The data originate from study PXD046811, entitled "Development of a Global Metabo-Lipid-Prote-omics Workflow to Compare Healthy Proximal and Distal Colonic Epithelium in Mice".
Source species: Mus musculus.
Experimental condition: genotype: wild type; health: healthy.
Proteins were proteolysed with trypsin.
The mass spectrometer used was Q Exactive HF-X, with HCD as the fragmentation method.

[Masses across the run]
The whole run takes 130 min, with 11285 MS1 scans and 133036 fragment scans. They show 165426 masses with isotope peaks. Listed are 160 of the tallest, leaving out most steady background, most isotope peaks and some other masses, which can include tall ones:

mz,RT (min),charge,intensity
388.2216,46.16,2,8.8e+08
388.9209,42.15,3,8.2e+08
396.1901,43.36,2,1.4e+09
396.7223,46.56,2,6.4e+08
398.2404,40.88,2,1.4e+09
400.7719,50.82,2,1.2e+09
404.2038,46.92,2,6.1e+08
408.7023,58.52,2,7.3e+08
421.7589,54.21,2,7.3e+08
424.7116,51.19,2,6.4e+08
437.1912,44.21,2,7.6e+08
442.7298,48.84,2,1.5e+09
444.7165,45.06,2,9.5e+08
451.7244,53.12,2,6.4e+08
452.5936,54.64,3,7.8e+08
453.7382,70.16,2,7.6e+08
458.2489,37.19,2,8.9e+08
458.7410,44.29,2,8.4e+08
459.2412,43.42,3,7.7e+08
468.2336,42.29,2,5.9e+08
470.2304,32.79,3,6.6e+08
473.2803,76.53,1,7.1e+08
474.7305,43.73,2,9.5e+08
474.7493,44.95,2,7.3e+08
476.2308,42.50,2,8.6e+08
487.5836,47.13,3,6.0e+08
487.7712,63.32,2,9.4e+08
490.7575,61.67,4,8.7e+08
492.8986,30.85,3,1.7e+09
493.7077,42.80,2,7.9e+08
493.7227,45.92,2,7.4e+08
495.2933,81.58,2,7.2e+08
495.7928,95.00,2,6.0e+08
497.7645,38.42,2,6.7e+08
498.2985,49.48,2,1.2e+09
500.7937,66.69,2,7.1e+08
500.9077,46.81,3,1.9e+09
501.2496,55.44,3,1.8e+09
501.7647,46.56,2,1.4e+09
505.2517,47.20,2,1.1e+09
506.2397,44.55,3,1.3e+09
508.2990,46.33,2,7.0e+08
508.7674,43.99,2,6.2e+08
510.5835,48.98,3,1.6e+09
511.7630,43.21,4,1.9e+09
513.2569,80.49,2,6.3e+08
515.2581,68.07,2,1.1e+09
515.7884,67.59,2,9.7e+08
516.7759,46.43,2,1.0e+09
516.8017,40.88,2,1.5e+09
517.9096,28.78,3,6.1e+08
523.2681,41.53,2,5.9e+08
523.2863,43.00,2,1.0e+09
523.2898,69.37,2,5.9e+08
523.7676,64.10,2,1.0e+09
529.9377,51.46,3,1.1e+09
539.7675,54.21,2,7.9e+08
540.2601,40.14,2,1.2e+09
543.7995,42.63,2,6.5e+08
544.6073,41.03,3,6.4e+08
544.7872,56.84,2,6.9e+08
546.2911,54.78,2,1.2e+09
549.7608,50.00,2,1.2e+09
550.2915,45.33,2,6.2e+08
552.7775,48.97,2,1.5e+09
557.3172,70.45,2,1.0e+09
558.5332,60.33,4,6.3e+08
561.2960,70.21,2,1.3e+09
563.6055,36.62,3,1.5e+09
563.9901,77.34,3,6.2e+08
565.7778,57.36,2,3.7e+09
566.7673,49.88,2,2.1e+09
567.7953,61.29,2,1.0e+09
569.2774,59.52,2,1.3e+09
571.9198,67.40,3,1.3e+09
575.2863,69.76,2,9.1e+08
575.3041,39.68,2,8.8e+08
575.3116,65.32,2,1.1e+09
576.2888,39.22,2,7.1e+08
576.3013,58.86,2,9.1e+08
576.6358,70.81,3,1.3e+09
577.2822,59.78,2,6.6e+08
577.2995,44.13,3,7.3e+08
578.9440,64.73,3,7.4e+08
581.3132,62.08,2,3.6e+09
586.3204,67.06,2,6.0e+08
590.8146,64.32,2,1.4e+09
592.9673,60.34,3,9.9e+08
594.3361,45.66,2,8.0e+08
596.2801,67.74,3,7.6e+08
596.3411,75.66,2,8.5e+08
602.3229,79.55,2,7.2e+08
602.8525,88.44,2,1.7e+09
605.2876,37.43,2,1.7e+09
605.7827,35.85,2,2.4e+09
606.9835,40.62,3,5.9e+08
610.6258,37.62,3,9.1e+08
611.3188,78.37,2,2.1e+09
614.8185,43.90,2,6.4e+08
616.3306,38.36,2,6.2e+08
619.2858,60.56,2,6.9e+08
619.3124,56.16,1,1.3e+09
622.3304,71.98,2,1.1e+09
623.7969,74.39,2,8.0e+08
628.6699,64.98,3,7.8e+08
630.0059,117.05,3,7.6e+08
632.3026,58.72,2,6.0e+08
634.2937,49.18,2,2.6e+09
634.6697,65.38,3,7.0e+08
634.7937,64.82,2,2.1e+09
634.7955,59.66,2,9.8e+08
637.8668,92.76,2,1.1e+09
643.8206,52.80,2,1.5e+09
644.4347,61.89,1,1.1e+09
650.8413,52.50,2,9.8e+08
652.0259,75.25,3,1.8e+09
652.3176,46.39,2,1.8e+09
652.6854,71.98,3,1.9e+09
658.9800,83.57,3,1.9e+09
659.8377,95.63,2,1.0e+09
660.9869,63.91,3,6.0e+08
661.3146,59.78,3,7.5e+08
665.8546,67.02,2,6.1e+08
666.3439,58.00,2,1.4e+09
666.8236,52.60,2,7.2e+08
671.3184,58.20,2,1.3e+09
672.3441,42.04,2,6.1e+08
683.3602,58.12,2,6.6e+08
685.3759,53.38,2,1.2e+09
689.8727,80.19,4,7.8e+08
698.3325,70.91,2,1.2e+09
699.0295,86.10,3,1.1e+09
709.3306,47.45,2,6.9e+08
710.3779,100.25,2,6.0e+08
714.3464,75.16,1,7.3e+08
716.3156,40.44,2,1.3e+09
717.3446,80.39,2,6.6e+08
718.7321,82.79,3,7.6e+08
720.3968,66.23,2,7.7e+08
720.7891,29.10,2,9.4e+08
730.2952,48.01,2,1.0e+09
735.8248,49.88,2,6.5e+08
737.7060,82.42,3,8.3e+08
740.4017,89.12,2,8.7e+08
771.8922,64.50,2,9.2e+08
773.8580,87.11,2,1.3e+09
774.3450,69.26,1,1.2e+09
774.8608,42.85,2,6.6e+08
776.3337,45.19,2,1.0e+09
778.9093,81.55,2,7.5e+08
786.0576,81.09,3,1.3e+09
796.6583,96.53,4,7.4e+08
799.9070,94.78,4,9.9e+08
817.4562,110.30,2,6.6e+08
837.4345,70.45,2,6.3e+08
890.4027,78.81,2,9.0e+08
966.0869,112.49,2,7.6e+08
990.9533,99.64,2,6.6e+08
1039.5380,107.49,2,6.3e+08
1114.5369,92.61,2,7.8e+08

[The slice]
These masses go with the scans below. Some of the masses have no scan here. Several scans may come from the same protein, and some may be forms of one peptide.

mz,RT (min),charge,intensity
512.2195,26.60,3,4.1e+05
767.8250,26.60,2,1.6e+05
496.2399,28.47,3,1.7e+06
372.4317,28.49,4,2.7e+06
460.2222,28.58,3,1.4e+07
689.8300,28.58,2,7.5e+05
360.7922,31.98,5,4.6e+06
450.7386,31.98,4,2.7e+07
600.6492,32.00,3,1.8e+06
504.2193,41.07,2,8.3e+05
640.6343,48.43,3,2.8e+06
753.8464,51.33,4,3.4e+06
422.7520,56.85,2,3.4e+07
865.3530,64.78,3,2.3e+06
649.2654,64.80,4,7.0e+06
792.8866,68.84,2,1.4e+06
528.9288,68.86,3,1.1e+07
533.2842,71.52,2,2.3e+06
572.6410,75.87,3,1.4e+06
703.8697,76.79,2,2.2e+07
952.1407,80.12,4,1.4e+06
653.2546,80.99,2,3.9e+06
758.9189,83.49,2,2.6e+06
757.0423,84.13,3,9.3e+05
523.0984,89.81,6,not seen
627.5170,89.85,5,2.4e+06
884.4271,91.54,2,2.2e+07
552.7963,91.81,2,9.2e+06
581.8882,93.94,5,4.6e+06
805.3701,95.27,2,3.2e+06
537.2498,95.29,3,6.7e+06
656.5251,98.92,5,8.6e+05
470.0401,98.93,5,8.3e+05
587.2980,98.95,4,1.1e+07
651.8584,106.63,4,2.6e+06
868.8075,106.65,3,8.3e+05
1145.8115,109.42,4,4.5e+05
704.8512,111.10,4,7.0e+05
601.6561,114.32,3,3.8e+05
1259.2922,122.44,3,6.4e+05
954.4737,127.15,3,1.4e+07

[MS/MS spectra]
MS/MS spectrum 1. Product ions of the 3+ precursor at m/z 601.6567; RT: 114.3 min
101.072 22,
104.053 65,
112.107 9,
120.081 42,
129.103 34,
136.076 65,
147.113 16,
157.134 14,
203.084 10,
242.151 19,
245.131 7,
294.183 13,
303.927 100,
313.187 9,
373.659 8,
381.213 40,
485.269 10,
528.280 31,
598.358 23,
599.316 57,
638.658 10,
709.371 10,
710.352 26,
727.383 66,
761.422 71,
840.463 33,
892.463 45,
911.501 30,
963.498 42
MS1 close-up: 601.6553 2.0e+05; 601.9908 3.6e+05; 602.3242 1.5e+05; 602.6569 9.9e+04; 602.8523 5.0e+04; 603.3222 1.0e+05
Ion assignments: y1 +K = 147.113, y2 +F = 294.183, y3 +S = 381.213, y4 +F = 528.280, y5 +A = 599.316, y6 +Q = 727.383, y7 +L = 840.463, y8 +A = 911.501, b4 = 485.269, b5 +L = 598.358, b6 +Y = 761.422, b7 +M = 892.463, b8 +A = 963.498, y1-H2O = 129.103, y6-H2O = 709.371, y6-NH3 = 710.352, internal MA = 203.084, internal LQ = 242.151, internal ALQ = 313.187, imm. Q = 101.072, imm. M = 104.053, imm. F = 120.081, imm. Y = 136.076
Interpretation: KLQDLYMALQAFSFK [99%]

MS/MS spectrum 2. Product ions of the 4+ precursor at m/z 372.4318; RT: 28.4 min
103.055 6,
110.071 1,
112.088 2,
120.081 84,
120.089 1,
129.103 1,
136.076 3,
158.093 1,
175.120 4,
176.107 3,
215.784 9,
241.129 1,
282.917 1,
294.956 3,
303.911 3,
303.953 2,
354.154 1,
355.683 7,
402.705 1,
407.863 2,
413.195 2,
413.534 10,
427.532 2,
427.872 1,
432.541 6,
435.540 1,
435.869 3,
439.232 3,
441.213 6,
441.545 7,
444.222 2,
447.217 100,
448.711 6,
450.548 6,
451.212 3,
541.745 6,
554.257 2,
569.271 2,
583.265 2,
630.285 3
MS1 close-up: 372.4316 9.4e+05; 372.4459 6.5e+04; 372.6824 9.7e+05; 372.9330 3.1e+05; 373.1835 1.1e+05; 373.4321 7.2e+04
Ion assignments: y1 +R = 175.120, y3 +TY = 439.232, y4 +D = 554.257, y5(2+) +R = 355.683, y6(2+) +D = 413.195, y7(2+) +A = 448.711, y9(2+) +GE = 541.745, y10(3+) +R = 413.534, y11(3+) +T = 447.217, y1-NH3 = 158.093, internal TRGE = 444.222, imm. R-NH3 = 112.088, imm. F = 120.081, imm. Y = 136.076
Interpretation: FTRGEADRDTYR [99%]

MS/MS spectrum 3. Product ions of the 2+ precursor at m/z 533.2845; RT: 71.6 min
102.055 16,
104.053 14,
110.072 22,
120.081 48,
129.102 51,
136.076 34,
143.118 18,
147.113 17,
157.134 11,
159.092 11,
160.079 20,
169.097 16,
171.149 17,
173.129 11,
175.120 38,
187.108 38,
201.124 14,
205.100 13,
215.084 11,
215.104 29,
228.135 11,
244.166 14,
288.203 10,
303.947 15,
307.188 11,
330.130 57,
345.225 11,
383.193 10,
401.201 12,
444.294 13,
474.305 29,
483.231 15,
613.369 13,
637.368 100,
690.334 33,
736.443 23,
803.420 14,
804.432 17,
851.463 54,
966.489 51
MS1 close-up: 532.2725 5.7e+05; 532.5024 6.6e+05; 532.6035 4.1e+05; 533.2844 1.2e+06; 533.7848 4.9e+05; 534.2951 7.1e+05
Ion assignments: y1 +R = 175.120, y2 +L = 288.203, y4 +SV = 474.305, y5 +Y = 637.368, y6 +V = 736.443, y7 +D = 851.463, y8 +D = 966.489, b2 +VD = 215.104, b3 +D = 330.130, a2 = 187.108, imm. Y = 136.076
Interpretation: VDDVYSVLR [99%]

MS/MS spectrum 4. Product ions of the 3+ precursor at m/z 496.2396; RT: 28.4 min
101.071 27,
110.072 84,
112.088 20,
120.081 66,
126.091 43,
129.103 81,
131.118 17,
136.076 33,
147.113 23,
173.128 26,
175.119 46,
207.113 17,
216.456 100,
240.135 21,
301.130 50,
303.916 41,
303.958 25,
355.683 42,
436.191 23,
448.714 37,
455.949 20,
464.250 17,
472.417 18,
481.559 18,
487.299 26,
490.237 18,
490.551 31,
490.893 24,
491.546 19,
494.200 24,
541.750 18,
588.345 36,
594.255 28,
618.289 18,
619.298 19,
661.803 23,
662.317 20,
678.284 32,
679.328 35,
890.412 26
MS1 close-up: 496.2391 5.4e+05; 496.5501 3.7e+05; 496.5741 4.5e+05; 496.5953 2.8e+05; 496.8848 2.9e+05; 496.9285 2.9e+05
Same neutral mass as scan 2, in a different charge state and at about the same time. The peaks in common include scan 2's y1, y5(2+), y7(2+) and y9(2+).
Ion assignments: y1 +R = 175.119, y5(2+) = 355.683, y7(2+) +AD = 448.714, y9(2+) +GE = 541.750, b6 = 662.317, y11-NH3(2+) = 661.803, precursor-H2O(3+) = 490.237, imm. R-NH3 = 112.088, imm. F = 120.081, imm. Y = 136.076
Interpretation: FTRGEADRDTYR [90%]

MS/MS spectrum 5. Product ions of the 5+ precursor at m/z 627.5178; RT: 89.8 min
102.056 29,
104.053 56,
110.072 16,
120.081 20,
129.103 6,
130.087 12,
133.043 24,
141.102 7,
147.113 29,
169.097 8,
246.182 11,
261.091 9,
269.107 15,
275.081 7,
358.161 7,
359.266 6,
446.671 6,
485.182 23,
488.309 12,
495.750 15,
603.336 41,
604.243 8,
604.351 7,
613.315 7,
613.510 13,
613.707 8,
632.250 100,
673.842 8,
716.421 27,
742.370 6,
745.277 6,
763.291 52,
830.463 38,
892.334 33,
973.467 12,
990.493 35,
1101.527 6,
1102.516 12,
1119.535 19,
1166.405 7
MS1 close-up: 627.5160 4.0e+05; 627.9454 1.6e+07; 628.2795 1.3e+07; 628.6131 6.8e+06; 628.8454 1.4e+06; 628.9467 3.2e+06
Ion assignments: y1 +K = 147.113, y11(2+) = 673.842, b2 +AP = 169.097, y1-H2O = 129.103, y1-NH3 = 130.087, a2 = 141.102, imm. H = 110.072, imm. F = 120.081
Interpretation: APAVGQFWHVTDLHLDPTYHITDDRTK [60%]
Probably co-isolated: HMSEFMEC[+57.0215]NLDELVK, charge 3, m/z 627.95; its peaks: y2 = 246.182, b2 = 269.107, y3 = 359.266, b4 = 485.182, y4 = 488.309, y5 = 603.336, b5 = 632.250, y6 = 716.421, b6 = 763.291, y7 = 830.463, b7 = 892.334, y8 = 990.493, y9 = 1119.535, b9 = 1166.405

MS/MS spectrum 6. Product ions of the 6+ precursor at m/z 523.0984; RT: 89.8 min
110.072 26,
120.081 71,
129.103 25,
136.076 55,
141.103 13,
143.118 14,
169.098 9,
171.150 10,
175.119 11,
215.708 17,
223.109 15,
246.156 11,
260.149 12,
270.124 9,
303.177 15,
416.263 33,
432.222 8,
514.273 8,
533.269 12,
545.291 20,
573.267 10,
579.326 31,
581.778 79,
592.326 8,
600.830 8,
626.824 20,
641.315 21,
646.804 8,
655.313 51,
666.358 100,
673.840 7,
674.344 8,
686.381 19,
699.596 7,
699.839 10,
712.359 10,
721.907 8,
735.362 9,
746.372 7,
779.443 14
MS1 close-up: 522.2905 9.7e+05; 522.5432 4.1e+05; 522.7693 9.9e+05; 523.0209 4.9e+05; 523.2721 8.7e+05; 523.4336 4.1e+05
Ion assignments: y4(2+) = 260.149, y6 +TD = 735.362, y11(2+) = 673.840, b2 +AP = 169.098, y1-H2O = 129.103, b12-NH3(2+) = 646.804, a2 = 141.103, internal VGQF = 432.222, imm. H = 110.072, imm. F = 120.081, imm. Y = 136.076, y11(2+) M+1 = 674.344
Interpretation: APAVGQFWHVTDLHLDPTYHITDDRTK [60%]
Probably co-isolated: KYEGGRELNDFISYLQR, charge 4, m/z 522.77; its peaks: y1 = 175.119, y2 = 303.177, y3 = 416.263, y4 = 579.326, y5 = 666.358, y6 = 779.443

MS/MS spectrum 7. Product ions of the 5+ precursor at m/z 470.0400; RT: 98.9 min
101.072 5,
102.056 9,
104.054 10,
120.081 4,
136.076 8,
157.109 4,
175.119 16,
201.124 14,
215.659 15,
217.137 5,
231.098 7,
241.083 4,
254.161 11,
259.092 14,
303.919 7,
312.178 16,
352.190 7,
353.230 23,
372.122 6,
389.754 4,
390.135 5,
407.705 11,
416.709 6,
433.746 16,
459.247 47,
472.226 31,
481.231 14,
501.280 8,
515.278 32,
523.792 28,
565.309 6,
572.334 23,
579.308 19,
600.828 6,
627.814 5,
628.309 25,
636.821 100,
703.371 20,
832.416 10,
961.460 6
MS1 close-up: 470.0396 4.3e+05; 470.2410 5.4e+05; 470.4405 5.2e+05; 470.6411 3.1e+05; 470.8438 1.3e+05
Ion assignments: y1 +R = 175.119, y2 +H = 312.178, y3 +F = 459.247, y4 +I = 572.334, y5 +M = 703.371, y5(2+) = 352.190, y6 +E = 832.416, y6(2+) = 416.709, y7 +E = 961.460, y7(2+) = 481.231, b2 +RP = 254.161, b3 +V = 353.230, b7(2+) = 433.746, b8(2+) +Y = 515.278, b9(2+) +Q = 579.308, b10(2+) +D = 636.821, y1-H2O = 157.109, y6-H2O(2+) = 407.705, y7-H2O(2+) = 472.226, b10-H2O(2+) = 627.814, b10-NH3(2+) = 628.309, internal EE-CO = 231.098, internal EE-H2O = 241.083, internal EE = 259.092, internal EEM-H2O = 372.122, internal EEM = 390.135, imm. Q = 101.072, imm. E = 102.056, imm. M = 104.054, imm. F = 120.081, imm. Y = 136.076
Interpretation: RPVLDREYQDIEEMIFHR [99%]

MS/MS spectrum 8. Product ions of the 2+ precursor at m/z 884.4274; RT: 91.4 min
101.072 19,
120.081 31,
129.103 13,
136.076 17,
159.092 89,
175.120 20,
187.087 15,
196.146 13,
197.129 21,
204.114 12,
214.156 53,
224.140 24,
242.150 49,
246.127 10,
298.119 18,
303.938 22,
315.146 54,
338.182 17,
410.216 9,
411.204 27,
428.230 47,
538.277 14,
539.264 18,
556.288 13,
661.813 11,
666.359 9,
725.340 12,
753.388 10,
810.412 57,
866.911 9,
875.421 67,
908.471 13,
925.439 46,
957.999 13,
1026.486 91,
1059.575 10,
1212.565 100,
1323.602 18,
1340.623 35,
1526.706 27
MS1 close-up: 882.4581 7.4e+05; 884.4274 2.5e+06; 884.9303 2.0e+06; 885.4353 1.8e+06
Ion assignments: y1 +R = 175.120, y2 +Y = 338.182, y5 +TNL = 666.359, y6 +S = 753.388, y7 +G = 810.412, y8 +D = 925.439, y9 +T = 1026.486, y10 +W = 1212.565, y11 +Q = 1340.623, y12 +W = 1526.706, b2 +QL = 242.150, b3 +W = 428.230, b4 +Q = 556.288, y11-NH3 = 1323.602, y11-H2O(2+) = 661.813, b2-H2O = 224.140, b3-H2O = 410.216, b3-NH3 = 411.204, b4-H2O = 538.277, b4-NH3 = 539.264, b5-NH3 = 725.340, a1 = 101.072, a2 = 214.156, precursor-H2O(2+) = 875.421, internal WQ = 315.146, imm. Y = 136.076, imm. W = 159.092
Interpretation: QLWQWTDGSTNLYR [99%]

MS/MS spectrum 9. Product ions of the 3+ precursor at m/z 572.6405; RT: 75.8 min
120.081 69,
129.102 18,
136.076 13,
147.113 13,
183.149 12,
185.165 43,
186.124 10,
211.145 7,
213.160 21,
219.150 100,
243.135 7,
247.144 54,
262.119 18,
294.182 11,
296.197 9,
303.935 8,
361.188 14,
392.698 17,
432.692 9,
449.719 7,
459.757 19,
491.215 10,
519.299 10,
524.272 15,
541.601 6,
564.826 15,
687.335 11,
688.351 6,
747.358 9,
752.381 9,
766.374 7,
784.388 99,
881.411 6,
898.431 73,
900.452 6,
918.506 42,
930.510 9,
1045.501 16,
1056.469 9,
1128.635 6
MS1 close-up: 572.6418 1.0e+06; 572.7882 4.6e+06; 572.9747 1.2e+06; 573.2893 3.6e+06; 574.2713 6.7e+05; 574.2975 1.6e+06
Ion assignments: y1 +K = 147.113, y4 +PFQ = 519.299, y8 = 918.506, y8(2+) = 459.757, y10 +PL = 1128.635, y10(2+) = 564.826, y13(2+) +EMD = 752.381, b2 +VL = 213.160, y1-H2O = 129.102, a2 = 185.165, imm. F = 120.081
Interpretation: VLEMDPLPSSKPFQK [90%]

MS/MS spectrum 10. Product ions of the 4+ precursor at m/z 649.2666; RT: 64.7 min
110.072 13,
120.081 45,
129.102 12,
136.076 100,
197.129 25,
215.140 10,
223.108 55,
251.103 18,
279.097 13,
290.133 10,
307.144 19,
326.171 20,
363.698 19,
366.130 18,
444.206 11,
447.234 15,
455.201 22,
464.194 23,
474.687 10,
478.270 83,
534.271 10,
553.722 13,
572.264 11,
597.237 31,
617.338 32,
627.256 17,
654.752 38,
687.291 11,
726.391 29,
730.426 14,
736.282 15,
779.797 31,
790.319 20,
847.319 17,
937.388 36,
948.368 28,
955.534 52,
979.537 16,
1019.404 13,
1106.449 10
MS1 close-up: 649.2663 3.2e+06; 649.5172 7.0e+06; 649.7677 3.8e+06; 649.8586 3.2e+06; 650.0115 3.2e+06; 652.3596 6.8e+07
Ion assignments: y2 +C[+57.0215]K = 307.144, y3 +H = 444.206, y4 +Q = 572.264, y5 +D = 687.291, y6 +C[+57.0215] = 847.319, y7 +T = 948.368, y7(2+) = 474.687, y8 +A = 1019.404, y9(2+) +S = 553.722, y10(2+) +S = 597.237, y11(2+) +D = 654.752, y12(2+) +Y = 736.282, y13(2+) +S = 779.797, b3 +YYH = 464.194, b4 +Y = 627.256, b5 +Y = 790.319, b6 +F = 937.388, y1-H2O = 129.102, internal SY-CO = 223.108, internal SY = 251.103, internal YD = 279.097, internal SYD = 366.130, imm. H = 110.072, imm. F = 120.081, imm. Y = 136.076
Interpretation: YYHYYFVSYDSSATC[+57.0215]DQHC[+57.0215]K [99%]
Probably co-isolated: LTEPQLGLGSQR, charge 2, m/z 649.86; its peaks: b2 = 215.140, y4 = 447.234, y6 = 617.338, y7 = 730.426, y9 = 955.534

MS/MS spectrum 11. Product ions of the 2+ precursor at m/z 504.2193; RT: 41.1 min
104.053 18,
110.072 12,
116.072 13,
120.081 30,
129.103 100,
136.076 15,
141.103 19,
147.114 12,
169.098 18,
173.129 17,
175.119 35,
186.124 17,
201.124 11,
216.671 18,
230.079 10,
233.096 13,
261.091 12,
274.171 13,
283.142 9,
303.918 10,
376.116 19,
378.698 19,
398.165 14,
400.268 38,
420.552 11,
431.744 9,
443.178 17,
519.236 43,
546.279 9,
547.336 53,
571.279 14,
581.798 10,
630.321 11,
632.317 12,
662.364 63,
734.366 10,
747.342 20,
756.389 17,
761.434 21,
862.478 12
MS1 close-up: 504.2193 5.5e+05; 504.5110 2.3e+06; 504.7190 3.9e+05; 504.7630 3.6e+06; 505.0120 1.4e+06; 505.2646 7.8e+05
Ion assignments: y1 +R = 175.119, y4 +PC[+57.0215]S = 519.236, y5 +I = 632.317, y6 +D = 747.342, b2 +ME = 261.091, b3 +D = 376.116, a2 = 233.096, imm. M = 104.053
Interpretation: MEDIPC[+57.0215]SR [99%]
Probably co-isolated: GKKPTEDPANDTVDFPKR, charge 4, m/z 504.51; its peaks: b2 = 186.124, y3 = 400.268, y4 = 547.336, y5 = 662.364, b7 = 756.389, y6 = 761.434, y7 = 862.478

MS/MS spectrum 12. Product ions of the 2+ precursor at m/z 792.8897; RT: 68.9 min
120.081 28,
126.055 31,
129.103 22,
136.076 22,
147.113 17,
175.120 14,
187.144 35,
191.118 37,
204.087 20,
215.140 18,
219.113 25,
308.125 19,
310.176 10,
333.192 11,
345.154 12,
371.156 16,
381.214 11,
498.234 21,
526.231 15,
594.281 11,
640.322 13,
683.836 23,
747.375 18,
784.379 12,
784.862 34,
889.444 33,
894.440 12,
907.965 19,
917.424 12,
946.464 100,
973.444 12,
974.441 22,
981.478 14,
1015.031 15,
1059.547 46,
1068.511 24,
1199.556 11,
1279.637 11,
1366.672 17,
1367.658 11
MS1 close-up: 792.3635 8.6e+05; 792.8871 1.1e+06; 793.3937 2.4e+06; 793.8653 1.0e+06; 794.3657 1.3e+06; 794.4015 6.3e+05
Ion assignments: y1 +K = 147.113, y2 +W = 333.192, y7 = 889.444, y8 +G = 946.464, y9 +L = 1059.547, y11 +GY = 1279.637, y11(2+) = 640.322, y12 +S = 1366.672, y12(2+) = 683.836, b2 +AF = 219.113, b5 +SGY = 526.231, y1-H2O = 129.103, b4-H2O = 345.154, a2 = 191.118, a5 = 498.234, precursor-NH3(2+) = 784.379, internal SGY = 308.125, imm. F = 120.081, imm. Y = 136.076
Interpretation: AFSGYLGPDESKWK [99%]

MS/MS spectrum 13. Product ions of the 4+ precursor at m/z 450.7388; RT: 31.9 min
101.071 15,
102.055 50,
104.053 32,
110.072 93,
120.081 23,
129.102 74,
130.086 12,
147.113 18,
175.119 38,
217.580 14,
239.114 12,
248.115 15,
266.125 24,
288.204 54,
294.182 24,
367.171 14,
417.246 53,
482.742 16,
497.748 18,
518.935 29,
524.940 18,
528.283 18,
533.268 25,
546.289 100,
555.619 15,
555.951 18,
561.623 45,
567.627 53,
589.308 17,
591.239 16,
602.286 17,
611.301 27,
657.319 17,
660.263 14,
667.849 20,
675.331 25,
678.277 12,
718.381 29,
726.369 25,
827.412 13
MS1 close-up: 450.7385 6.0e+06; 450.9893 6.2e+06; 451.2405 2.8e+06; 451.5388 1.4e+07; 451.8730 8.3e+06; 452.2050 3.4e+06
Ion assignments: y1 +K = 147.113, y2 +F = 294.182, y5 +SAH = 589.308, y6 +H = 726.369, y7 +T = 827.412, y8(2+) +H = 482.742, y12(2+) = 667.849, y13(2+) +T = 718.381, y14(3+) +H = 524.940, y16(3+) +GA = 567.627, y1-NH3 = 130.086, a2 = 129.102, internal HT = 239.114, internal GAH = 266.125, internal GAHT = 367.171, imm. H = 110.072, imm. F = 120.081
Interpretation: VGAHTLGTVHTHSAHFK [99%]

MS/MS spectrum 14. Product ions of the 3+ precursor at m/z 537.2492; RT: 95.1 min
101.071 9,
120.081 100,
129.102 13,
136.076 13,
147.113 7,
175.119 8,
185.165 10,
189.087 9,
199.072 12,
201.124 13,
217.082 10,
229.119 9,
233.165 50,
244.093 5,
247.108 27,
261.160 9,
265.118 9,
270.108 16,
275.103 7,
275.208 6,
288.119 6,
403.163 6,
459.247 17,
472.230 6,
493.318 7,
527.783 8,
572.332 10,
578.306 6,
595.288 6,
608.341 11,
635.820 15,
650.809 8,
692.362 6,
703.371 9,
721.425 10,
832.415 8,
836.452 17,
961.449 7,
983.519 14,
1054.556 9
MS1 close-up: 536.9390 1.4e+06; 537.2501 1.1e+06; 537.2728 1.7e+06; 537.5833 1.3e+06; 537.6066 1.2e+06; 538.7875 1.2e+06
Against scan 7, this peptide measures about 736.44 Da lighter. Shared peaks include that scan's y1, y3, y4, y5, y6 and y7.
Ion assignments: y1 +R = 175.119, y3 +FH = 459.247, y4 +I = 572.332, y5 +M = 703.371, y6 +E = 832.415, y7 +E = 961.449, y9(2+) +DI = 595.288, y7-H2O(2+) = 472.230, y10-NH3(2+) = 650.809, b2-H2O = 275.103, b3-H2O = 403.163, a2 = 265.118, internal DI-CO = 201.124, internal DI = 229.119, internal IF-CO = 233.165, internal QD = 244.093, internal IF = 261.160, imm. Q = 101.071, imm. F = 120.081, imm. Y = 136.076
Interpretation: EYQDIEEMIFHR [99%]

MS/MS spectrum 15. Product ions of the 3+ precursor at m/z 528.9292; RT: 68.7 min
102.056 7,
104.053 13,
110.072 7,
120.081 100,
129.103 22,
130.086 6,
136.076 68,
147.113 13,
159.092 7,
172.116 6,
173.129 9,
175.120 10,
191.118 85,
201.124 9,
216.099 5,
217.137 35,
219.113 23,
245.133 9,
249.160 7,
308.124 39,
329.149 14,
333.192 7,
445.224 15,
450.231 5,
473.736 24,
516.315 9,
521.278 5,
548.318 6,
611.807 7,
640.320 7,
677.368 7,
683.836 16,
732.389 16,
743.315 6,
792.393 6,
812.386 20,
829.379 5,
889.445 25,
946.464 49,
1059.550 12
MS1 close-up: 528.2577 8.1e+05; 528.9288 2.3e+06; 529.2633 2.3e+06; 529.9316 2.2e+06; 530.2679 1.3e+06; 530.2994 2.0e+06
Same neutral mass as scan 12, at another charge and at about the same time. The peaks in common include that scan's b2, y1, y2, y7, y8, y9, y11(2+) and y12(2+).
Ion assignments: y1 +K = 147.113, y2 +W = 333.192, y4 +SK = 548.318, y5 +E = 677.368, y6 +D = 792.393, y7 +P = 889.445, y7(2+) = 445.224, y8 +G = 946.464, y8(2+) = 473.736, y9 +L = 1059.550, y10(2+) +Y = 611.807, y11(2+) +G = 640.320, y12(2+) +S = 683.836, b2 +AF = 219.113, y1-H2O = 129.103, y1-NH3 = 130.086, y9-H2O(2+) = 521.278, a2 = 191.118, internal SGY = 308.124, imm. E = 102.056, imm. F = 120.081, imm. Y = 136.076, imm. W = 159.092
Interpretation: AFSGYLGPDESKWK [99%]

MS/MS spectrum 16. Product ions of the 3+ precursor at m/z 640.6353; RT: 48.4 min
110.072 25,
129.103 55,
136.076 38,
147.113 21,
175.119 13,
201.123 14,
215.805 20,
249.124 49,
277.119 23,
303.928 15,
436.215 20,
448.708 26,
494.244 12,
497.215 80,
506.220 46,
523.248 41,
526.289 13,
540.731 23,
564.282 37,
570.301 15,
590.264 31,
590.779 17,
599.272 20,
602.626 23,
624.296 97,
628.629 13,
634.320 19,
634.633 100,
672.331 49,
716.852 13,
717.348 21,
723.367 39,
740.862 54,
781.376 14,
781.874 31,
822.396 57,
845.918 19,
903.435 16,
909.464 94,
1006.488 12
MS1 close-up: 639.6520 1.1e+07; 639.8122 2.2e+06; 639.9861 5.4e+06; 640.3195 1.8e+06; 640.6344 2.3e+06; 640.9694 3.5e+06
Ion assignments: y1 +R = 175.119, y4 +SSS = 436.215, y5 +S = 523.248, y6 +T = 624.296, y7 +V = 723.367, y9 +SV = 909.464, y12(2+) +YRD = 672.331, y13(2+) +H = 740.862, y13(3+) = 494.244, y14(2+) +Y = 822.396, b2 +EF = 277.119, b6(2+) = 448.708, b7(2+) +D = 506.220, b9(2+) +SV = 599.272, y10-H2O = 1006.488, b7-H2O(2+) = 497.215, b8-H2O(2+) = 540.731, b9-H2O(2+) = 590.264, a2 = 249.124, precursor-H2O(3+) = 634.633, internal VT = 201.123, imm. H = 110.072, imm. Y = 136.076
Interpretation: EFYHYRDSVVTSSSSR [99%]

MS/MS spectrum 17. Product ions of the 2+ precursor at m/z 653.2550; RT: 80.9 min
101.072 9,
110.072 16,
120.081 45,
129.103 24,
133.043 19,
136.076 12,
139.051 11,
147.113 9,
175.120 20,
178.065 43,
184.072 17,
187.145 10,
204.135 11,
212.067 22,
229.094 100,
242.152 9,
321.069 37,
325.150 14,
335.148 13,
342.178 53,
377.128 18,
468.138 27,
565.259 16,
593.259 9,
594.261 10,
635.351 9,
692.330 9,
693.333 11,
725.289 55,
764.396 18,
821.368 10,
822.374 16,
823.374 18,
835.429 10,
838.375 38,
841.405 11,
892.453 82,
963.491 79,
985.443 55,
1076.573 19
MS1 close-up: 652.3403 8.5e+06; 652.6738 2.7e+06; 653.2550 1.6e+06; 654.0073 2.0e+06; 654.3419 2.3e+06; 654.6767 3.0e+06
Ion assignments: y1 +R = 175.120, y2 +C[+57.0215] = 335.148, y4 +MV = 565.259, y5 +C[+57.0215] = 725.289, y6 +L = 838.375, y7 +F = 985.443, b2 +C[+57.0215]C[+57.0215] = 321.069, b3 +F = 468.138, a1 = 133.043, imm. F = 120.081
Interpretation: C[+57.0215]C[+57.0215]FLC[+57.0215]MVC[+57.0215]R [99%]
Probably co-isolated: NNLAGAEELFAR, charge 2, m/z 652.83; its peaks: b2 = 229.094, b3 = 342.178, y5 = 635.351, y6 = 764.396, y7 = 835.429, y8 = 892.453, y9 = 963.491, y10 = 1076.573

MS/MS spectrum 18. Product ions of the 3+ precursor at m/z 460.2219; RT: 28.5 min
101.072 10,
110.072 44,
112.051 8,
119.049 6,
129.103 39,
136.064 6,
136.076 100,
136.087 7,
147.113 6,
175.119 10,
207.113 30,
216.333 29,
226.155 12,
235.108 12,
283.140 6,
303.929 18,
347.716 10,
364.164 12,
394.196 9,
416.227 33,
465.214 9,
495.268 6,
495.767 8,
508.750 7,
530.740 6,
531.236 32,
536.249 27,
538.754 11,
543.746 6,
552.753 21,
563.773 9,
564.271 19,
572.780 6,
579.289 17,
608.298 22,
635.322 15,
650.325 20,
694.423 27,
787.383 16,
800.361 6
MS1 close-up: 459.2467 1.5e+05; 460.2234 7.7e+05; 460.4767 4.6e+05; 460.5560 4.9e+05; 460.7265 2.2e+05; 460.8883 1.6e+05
Ion assignments: y1 +R = 175.119, y4 +PGS = 416.227, y5 +Y = 579.289, y6 +A = 650.325, y7 +H = 787.383, y7(2+) = 394.196, y9(2+) +TQ = 508.750, y10(2+) +Q = 572.780, y11(2+) +A = 608.298, b2 +YA = 235.108, b7 = 800.361, b9(2+) +YP = 530.740, y10-H2O(2+) = 563.773, y10-NH3(2+) = 564.271, a2 = 207.113, imm. Q = 101.072, imm. H = 110.072, imm. Y = 136.076
Interpretation: YAQTQHAYPGSR [99%]

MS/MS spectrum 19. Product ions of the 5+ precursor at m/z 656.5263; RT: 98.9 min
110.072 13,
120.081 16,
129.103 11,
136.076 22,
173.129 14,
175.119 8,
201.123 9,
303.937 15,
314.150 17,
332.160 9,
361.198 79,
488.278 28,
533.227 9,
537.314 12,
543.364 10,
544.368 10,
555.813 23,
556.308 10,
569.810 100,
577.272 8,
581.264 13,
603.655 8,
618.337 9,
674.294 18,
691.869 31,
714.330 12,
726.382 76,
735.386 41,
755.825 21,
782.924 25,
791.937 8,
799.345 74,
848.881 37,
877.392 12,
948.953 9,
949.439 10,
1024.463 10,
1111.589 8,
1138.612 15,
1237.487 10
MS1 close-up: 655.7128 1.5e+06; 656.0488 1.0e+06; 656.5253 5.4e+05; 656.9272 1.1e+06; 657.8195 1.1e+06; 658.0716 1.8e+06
Ion assignments: y1 +R = 175.119, y2 +W = 361.198, y4 +TD = 577.272, y5 +H = 714.330, y6 +Y = 877.392, y7 +F = 1024.463, y8(2+) +H = 581.264, y10(2+) +AD = 674.294, y11(2+) +Y = 755.825, y12(2+) +S = 799.345, y12(3+) = 533.227, y13(2+) +V = 848.881, b8(2+) = 488.278, b9 +Y = 1138.612, b9(2+) = 569.810, b10(2+) +P = 618.337, b11(2+) +F = 691.869, b12(2+) +S = 735.386, b13(2+) +I = 791.937, b2-NH3(2+) = 120.081, b12-H2O(2+) = 726.382, b13-H2O(2+) = 782.924, internal SI-CO = 173.129, internal SI = 201.123, internal PFS-H2O = 314.150, internal PFS = 332.160, imm. H = 110.072, imm. Y = 136.076
Interpretation: RVIQNHLNYPFSIVSYADHFYHTDWR [99%]

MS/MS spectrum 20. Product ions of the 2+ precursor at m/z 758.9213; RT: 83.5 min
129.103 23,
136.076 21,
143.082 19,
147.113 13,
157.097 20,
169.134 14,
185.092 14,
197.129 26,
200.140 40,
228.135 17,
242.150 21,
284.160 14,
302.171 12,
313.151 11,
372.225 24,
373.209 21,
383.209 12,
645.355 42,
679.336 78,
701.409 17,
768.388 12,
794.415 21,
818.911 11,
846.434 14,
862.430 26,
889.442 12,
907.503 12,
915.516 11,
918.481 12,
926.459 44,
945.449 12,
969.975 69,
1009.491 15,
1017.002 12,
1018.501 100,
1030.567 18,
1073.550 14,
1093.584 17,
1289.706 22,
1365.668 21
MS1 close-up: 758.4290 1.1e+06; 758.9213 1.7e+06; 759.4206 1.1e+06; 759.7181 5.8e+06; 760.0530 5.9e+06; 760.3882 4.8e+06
Ion assignments: y1 +K = 147.113, y3 +PQ = 372.225, y7 = 794.415, y8 +I = 907.503, y9 +W = 1093.584, y11 +PV = 1289.706, y11(2+) = 645.355, b2 +NL = 228.135, y1-H2O = 129.103, a2 = 200.140, internal PVW = 383.209
Interpretation: NLPVWIGLHDPQK [99%]

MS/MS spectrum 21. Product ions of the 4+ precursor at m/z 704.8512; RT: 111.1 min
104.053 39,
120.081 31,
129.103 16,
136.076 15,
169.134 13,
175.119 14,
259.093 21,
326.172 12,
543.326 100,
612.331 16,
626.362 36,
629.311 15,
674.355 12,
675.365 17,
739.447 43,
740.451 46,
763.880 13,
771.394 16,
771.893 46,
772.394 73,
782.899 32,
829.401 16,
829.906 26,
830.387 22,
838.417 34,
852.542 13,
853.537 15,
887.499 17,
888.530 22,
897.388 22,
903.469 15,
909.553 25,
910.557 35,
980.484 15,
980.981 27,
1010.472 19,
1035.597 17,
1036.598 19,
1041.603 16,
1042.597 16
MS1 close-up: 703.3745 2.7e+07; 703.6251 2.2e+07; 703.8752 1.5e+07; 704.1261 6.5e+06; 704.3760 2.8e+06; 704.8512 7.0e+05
Ion assignments: none made
Interpretation: not identified

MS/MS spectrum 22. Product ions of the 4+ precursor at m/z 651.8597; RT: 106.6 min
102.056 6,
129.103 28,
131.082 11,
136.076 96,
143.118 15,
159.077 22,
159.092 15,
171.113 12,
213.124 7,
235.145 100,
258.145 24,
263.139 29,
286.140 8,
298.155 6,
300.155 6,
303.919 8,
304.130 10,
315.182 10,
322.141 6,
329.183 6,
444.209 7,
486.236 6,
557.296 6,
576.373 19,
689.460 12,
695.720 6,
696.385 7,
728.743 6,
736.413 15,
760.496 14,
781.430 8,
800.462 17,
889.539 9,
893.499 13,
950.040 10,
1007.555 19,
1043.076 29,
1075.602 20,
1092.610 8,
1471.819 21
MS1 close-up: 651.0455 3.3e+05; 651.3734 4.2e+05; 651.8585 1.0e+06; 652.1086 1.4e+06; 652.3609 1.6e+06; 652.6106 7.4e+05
Ion assignments: y5 = 576.373, y6 +I = 689.460, y7 +A = 760.496, y8 +E = 889.539, y10 +GE = 1075.602, y13 +PWL = 1471.819, y13(2+) = 736.413, y14(2+) +K = 800.462, y15(2+) +W = 893.499, y16(2+) +L = 950.040, y17(2+) +D = 1007.555, y18(2+) +A = 1043.076, y18(3+) = 695.720, y19(2+) +V = 1092.610, y19(3+) = 728.743, y21(3+) +SA = 781.430, b2 +VY = 263.139, y1-H2O = 129.103, a2 = 235.145, internal SA-CO = 131.082, internal AV-CO = 143.118, internal SA = 159.077, internal AV = 171.113, internal SAV = 258.145, internal VAD = 286.140, internal ADL = 300.155, internal YSA-H2O = 304.130, internal WK = 315.182, internal YSA = 322.141, internal SAVA = 329.183, internal ADLW = 486.236, imm. E = 102.056, imm. Y = 136.076, imm. W = 159.092
Interpretation: VYSAVADLWKPWLGEEAISTLKK [99%]

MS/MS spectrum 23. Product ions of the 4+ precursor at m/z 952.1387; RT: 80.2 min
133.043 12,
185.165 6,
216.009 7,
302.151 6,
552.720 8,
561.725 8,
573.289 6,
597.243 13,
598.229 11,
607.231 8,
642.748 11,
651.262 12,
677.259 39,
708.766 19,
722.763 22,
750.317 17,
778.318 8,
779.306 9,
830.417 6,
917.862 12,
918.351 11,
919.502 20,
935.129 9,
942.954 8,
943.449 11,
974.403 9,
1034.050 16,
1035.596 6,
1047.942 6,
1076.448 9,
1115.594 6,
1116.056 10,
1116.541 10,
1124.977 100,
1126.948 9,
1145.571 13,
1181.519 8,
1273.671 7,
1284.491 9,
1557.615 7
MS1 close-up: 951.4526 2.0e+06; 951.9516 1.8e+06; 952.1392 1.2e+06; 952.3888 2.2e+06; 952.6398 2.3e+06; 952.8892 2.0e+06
Ion assignments: y6 = 778.318, y16(2+) = 917.862, y17(2+) +I = 974.403, y18(2+) +F = 1047.942, y19(2+) +G = 1076.448, y20(2+) +P = 1124.977, y20(3+) = 750.317, y21(2+) +L = 1181.519, b11(2+) = 607.231, b12 +A = 1284.491, b12(2+) = 642.748, b13(2+) +C[+57.0215] = 722.763, b14 +L = 1557.615, b14(2+) = 779.306, b11-H2O(2+) = 598.229, internal PGF = 302.151, imm. C(cam) = 133.043
Interpretation: C[+39.9949]IHHGGSSFSC[+57.0215]AC[+57.0215]LPGFIGTGHQC[+57.0215]SDVDEC[+57.0215]AENR [35%]

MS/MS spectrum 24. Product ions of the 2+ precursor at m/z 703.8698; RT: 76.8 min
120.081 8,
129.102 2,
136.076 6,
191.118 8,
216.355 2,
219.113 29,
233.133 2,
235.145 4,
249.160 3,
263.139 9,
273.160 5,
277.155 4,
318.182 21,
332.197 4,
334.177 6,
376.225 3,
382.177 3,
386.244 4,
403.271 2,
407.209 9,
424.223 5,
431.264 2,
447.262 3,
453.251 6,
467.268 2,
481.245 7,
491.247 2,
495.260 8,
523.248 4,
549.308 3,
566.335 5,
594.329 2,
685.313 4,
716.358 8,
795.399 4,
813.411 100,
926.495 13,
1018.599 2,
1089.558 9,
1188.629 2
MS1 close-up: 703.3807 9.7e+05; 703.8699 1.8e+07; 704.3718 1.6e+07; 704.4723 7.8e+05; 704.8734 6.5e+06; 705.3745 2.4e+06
Ion assignments: y5 = 491.247, y7 +PQ = 716.358, y8 +P = 813.411, y8(2+) = 407.209, y9 +L = 926.495, y10 +Y = 1089.558, y11 +V = 1188.629, b2 +FA = 219.113, b3 +V = 318.182, b4 +Y = 481.245, b5 +L = 594.329, y1-H2O = 129.102, y8-H2O = 795.399, a2 = 191.118, a4 = 453.251, a5 = 566.335, internal VY-CO = 235.145, internal YL-CO = 249.160, internal VY = 263.139, internal YL = 277.155, internal AVY = 334.177, internal VYL = 376.225, internal AVYL = 447.262, internal PPQAE = 523.248, imm. F = 120.081, imm. Y = 136.076
Interpretation: FAVYLPPQAESGK [99%]

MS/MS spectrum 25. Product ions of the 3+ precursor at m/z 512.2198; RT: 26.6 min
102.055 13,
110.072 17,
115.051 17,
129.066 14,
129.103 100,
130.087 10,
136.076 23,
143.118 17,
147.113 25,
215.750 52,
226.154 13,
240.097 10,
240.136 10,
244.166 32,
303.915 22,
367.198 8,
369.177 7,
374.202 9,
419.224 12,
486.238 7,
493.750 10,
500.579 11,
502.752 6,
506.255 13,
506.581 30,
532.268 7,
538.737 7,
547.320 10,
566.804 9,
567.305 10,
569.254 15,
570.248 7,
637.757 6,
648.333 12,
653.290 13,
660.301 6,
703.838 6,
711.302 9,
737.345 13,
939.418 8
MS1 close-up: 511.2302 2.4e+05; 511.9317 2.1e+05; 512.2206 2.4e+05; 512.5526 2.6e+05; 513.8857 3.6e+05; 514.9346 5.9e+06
Ion assignments: y1 +K = 147.113, y3 +GY = 367.198, y5 +SD = 569.254, y7 +PA = 737.345, y7(2+) = 369.177, y9 +SD = 939.418, y10(2+) +H = 538.737, y13(2+) +GAT = 653.290, b2 +GG = 115.051, y1-H2O = 129.103, y1-NH3 = 130.087, imm. H = 110.072, imm. Y = 136.076
Interpretation: GGDGATHSDPASDGYK [99%]

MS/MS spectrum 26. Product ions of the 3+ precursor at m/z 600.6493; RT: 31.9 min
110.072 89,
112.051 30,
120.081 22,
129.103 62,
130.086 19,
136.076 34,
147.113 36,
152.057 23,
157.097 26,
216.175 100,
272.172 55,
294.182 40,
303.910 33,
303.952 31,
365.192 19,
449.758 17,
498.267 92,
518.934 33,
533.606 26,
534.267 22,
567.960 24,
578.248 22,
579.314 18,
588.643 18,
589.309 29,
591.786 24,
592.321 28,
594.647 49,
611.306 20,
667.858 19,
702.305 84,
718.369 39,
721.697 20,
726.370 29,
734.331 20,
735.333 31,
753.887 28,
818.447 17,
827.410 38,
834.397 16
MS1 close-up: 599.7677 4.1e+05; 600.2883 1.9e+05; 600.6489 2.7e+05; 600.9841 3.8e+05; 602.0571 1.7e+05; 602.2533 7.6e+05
Same neutral mass as scan 13, at another charge and at about the same time. Shared peaks include scan 13's y1, y2, y5, y6, y7, y12(2+) and y13(2+).
Ion assignments: y1 +K = 147.113, y2 +F = 294.182, y5 +SAH = 589.309, y6 +H = 726.370, y7 +T = 827.410, y11(2+) = 611.306, y12(2+) +L = 667.858, y13(2+) +T = 718.369, b2 +VG = 157.097, b4 +AH = 365.192, b6 +TL = 579.314, b15(2+) = 753.887, y1-NH3 = 130.086, b9-H2O = 818.447, a2 = 129.103, precursor-H2O(3+) = 594.647, imm. H = 110.072, imm. F = 120.081
Interpretation: VGAHTLGTVHTHSAHFK [99%]

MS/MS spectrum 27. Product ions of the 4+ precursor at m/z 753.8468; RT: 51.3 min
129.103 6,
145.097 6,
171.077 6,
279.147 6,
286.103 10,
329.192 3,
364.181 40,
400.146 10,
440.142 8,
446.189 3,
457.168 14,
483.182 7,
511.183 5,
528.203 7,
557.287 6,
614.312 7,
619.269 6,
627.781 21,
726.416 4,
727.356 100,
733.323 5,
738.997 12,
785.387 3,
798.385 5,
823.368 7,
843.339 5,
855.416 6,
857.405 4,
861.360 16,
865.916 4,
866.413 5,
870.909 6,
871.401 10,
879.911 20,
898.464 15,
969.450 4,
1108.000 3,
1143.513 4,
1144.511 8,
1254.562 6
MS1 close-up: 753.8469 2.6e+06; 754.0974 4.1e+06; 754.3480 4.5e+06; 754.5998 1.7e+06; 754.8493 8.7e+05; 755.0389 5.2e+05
Ion assignments: none made
Interpretation: no confident match

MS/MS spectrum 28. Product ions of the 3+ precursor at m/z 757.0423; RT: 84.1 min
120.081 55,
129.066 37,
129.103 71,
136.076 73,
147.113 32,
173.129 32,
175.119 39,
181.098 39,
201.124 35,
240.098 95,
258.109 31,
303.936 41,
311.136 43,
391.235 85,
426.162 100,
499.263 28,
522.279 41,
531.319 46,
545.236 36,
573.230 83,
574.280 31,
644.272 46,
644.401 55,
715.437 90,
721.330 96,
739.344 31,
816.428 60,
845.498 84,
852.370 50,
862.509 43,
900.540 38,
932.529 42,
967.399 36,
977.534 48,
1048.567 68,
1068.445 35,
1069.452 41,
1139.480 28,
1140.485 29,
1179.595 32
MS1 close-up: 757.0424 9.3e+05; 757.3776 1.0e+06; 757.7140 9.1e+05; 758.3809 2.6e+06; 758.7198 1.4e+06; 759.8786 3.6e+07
Ion assignments: y1 +K = 147.113, y3 +PF = 391.235, y4 +M = 522.279, y7 +PII = 845.498, y8 +S = 932.529, y10 +SC[+57.0215] = 1179.595, y1-H2O = 129.103, imm. F = 120.081
Interpretation: SKSTAALSGDTASC[+57.0215]SPIIMPFK [90%]
Probably co-isolated: IPSAVGYQPTLATDMGTMQER, charge 3, m/z 756.03; its peaks: y1 = 175.119, y6 = 721.330, b8 = 816.428, y7 = 852.370, y8 = 967.399, y9 = 1068.445, y10 = 1139.480

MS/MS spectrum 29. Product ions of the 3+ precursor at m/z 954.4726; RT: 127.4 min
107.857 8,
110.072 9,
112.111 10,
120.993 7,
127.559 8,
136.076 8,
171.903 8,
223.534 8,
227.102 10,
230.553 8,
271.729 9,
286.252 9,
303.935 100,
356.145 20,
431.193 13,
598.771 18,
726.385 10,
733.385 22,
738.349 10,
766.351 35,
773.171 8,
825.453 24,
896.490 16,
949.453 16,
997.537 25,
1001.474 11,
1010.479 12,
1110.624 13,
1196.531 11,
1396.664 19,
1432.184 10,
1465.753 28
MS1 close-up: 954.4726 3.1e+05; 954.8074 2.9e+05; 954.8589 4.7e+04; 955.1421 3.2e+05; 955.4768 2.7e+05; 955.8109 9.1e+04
Ion assignments: y6 = 726.385, y7 +V = 825.453, y8 +A = 896.490, y9 +T = 997.537, y10 +L = 1110.624, y13 +PEE = 1465.753, y13(2+) = 733.385, b7 = 766.351, b9 +PF = 1010.479, b11 +AD = 1196.531, b11(2+) = 598.771, b13 +LS = 1396.664, b14-H2O(2+) = 738.349, internal PE = 227.102, internal PEE = 356.145, internal PFAD = 431.193, imm. H = 110.072
Interpretation: THPSQSQPFADLSPEELTAVMSFLTK [90%]

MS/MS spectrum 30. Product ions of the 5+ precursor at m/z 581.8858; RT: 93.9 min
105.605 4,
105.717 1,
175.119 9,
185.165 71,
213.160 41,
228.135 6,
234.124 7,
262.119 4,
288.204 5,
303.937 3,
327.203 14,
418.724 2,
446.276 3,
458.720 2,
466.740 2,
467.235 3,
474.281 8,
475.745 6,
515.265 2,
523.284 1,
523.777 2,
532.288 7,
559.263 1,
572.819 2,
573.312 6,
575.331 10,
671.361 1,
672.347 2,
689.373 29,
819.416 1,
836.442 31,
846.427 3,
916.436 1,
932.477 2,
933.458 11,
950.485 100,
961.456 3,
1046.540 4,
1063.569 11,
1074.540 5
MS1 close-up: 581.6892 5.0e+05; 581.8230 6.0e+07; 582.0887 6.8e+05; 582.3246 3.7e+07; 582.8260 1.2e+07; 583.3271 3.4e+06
Ion assignments: none made
Interpretation: unidentified

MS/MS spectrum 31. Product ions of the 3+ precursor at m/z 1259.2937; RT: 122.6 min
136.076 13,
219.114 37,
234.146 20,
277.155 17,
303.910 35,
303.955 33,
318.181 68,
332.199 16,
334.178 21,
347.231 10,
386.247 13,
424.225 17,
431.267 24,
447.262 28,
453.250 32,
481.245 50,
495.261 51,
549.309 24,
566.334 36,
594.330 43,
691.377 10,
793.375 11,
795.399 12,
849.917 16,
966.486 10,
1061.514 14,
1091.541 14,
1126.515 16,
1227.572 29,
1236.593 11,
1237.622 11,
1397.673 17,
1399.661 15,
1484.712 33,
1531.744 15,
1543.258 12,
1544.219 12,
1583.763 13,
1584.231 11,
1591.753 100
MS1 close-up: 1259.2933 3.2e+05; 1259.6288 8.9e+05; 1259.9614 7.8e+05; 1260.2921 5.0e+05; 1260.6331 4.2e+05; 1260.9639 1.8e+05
Compared with scan 24, this peptide measures about 2369.13 Da heavier. Recurring here: scan 24's b2, b3, b4 and b5. Shifted by that mass, divided by the ion's charge: scan 24's y8(2+) to 1591.753 (y28(2+) here).
Ion assignments: y2 +SK = 234.146, y3 +I = 347.231, y8 = 966.486, y9 +C[+57.0215] = 1126.515, y10 +T = 1227.572, y12 +GL = 1397.673, y13 +S = 1484.712, y27(2+) = 1543.258, y28(2+) +P = 1591.753, b2 +FA = 219.114, b3 +V = 318.181, b4 +Y = 481.245, b5 +L = 594.330, b6 +P = 691.377, y7-H2O(2+) = 424.225, b14-NH3 = 1531.744, b16-H2O(2+) = 849.917, a4 = 453.250, a5 = 566.334, internal YL = 277.155, internal AVY = 334.178, internal AVYL = 447.262, imm. Y = 136.076
Interpretation: FAVYLPPQAESGKC[+57.0215]PALYWLSGLTC[+57.0215]TEQNFISK [90%]

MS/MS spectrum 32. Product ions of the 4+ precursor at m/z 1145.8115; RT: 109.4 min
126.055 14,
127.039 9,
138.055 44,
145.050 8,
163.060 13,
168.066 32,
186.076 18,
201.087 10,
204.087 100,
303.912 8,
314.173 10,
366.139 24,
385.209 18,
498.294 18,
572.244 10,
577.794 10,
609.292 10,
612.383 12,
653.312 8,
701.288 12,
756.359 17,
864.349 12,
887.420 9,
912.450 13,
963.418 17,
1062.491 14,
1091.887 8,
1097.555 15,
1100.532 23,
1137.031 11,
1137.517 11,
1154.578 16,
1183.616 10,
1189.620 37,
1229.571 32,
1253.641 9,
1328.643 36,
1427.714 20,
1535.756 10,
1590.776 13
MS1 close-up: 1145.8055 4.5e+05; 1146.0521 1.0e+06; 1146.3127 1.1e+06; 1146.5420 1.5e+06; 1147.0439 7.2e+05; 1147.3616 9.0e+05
Ion assignments: none made
Interpretation: unassigned

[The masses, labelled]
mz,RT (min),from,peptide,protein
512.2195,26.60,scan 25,GGDGATHSDPASDGYK,Map7
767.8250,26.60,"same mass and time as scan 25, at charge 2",GGDGATHSDPASDGYK,Map7
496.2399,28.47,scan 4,FTRGEADRDTYR,Rps10
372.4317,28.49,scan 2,FTRGEADRDTYR,Rps10
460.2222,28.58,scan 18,YAQTQHAYPGSR,Nid2
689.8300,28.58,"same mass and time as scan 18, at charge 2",YAQTQHAYPGSR,Nid2
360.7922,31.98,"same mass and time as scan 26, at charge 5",VGAHTLGTVHTHSAHFK,Aoc3
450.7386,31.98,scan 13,VGAHTLGTVHTHSAHFK,Aoc3
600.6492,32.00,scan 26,VGAHTLGTVHTHSAHFK,Aoc3
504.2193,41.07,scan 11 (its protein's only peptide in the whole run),MEDIPC[+57.0215]SR,Galnt10 (rests on one peptide)
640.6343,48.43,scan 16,EFYHYRDSVVTSSSSR,Nid2
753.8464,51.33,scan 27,unlabelled,-
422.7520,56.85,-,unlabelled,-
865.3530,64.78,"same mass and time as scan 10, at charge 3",YYHYYFVSYDSSATC[+57.0215]DQHC[+57.0215]K,Smpdl3a
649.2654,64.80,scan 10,YYHYYFVSYDSSATC[+57.0215]DQHC[+57.0215]K,Smpdl3a
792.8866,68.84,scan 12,AFSGYLGPDESKWK,Esd
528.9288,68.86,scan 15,AFSGYLGPDESKWK,Esd
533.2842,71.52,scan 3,VDDVYSVLR,Ctdsp1
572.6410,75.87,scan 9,VLEMDPLPSSKPFQK,Strbp
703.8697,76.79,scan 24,FAVYLPPQAESGK,Esd
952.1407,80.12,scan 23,C[+39.9949]IHHGGSSFSC[+57.0215]AC[+57.0215]LPGFIGTGHQC[+57.0215]SDVDEC[+57.0215]AENR (only a guess),"Nid2, if the peptide is right"
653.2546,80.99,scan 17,C[+57.0215]C[+57.0215]FLC[+57.0215]MVC[+57.0215]R,Csrp2
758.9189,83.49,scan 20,NLPVWIGLHDPQK,Reg4
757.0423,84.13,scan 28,SKSTAALSGDTASC[+57.0215]SPIIMPFK,Map7
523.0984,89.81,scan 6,APAVGQFWHVTDLHLDPTYHITDDRTK (uncertain),"Smpdl3a, if the peptide is right"
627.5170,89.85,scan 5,APAVGQFWHVTDLHLDPTYHITDDRTK (uncertain),"Smpdl3a, if the peptide is right"
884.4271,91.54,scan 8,QLWQWTDGSTNLYR,Reg4
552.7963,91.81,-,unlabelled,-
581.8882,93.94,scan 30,unlabelled,-
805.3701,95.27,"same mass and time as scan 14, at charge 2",EYQDIEEMIFHR,Aoc3
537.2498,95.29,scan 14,EYQDIEEMIFHR,Aoc3
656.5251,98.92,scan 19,RVIQNHLNYPFSIVSYADHFYHTDWR,Nid2
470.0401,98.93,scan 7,RPVLDREYQDIEEMIFHR,Aoc3
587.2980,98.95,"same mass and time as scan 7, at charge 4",RPVLDREYQDIEEMIFHR,Aoc3
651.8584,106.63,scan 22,VYSAVADLWKPWLGEEAISTLKK,Smpdl3a
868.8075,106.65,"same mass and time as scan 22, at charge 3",VYSAVADLWKPWLGEEAISTLKK,Smpdl3a
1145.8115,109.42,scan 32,unlabelled,-
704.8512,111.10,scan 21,unlabelled,-
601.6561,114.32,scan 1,KLQDLYMALQAFSFK,Dhx29
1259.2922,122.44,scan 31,FAVYLPPQAESGKC[+57.0215]PALYWLSGLTC[+57.0215]TEQNFISK,Esd
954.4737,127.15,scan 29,THPSQSQPFADLSPEELTAVMSFLTK,Aoc3

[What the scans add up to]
- Scans 7, 13, 14, 26 and 29: 4 peptides of Amine oxidase [copper-containing] 3 (Aoc3, O70423). These scans cover residues 52-77, 169-186 and 511-527 of its 765 residues.
- Scans 8 and 20: 2 peptides of Regenerating islet-derived protein 4 (Reg4, Q9D8G5). These scans cover residues 88-100 and 102-115 of its 157 residues.
- Scans 10 and 22: 2 peptides of Cyclic GMP-AMP phosphodiesterase SMPDL3A (Smpdl3a, P70158). These scans cover residues 164-186 and 403-422 of its 445 residues. Scans 5 and 6 may belong here too.
- Scans 12, 15, 24 and 31: 3 peptides of S-formylglutathione hydrolase (Esd, Q9R0P3). These scans cover residues 32-64 and 187-200 of its 282 residues.
- Scans 16, 18 and 19: 3 peptides of Nidogen-2 (Nid2, O88322). These scans cover residues 691-706, 974-985 and 1337-1362 of its 1403 residues. Scan 23 may belong here too.
- Scans 25 and 28: 2 peptides of Ensconsin (Map7, O88735). These scans cover residues 13-28 and 240-261 of its 730 residues.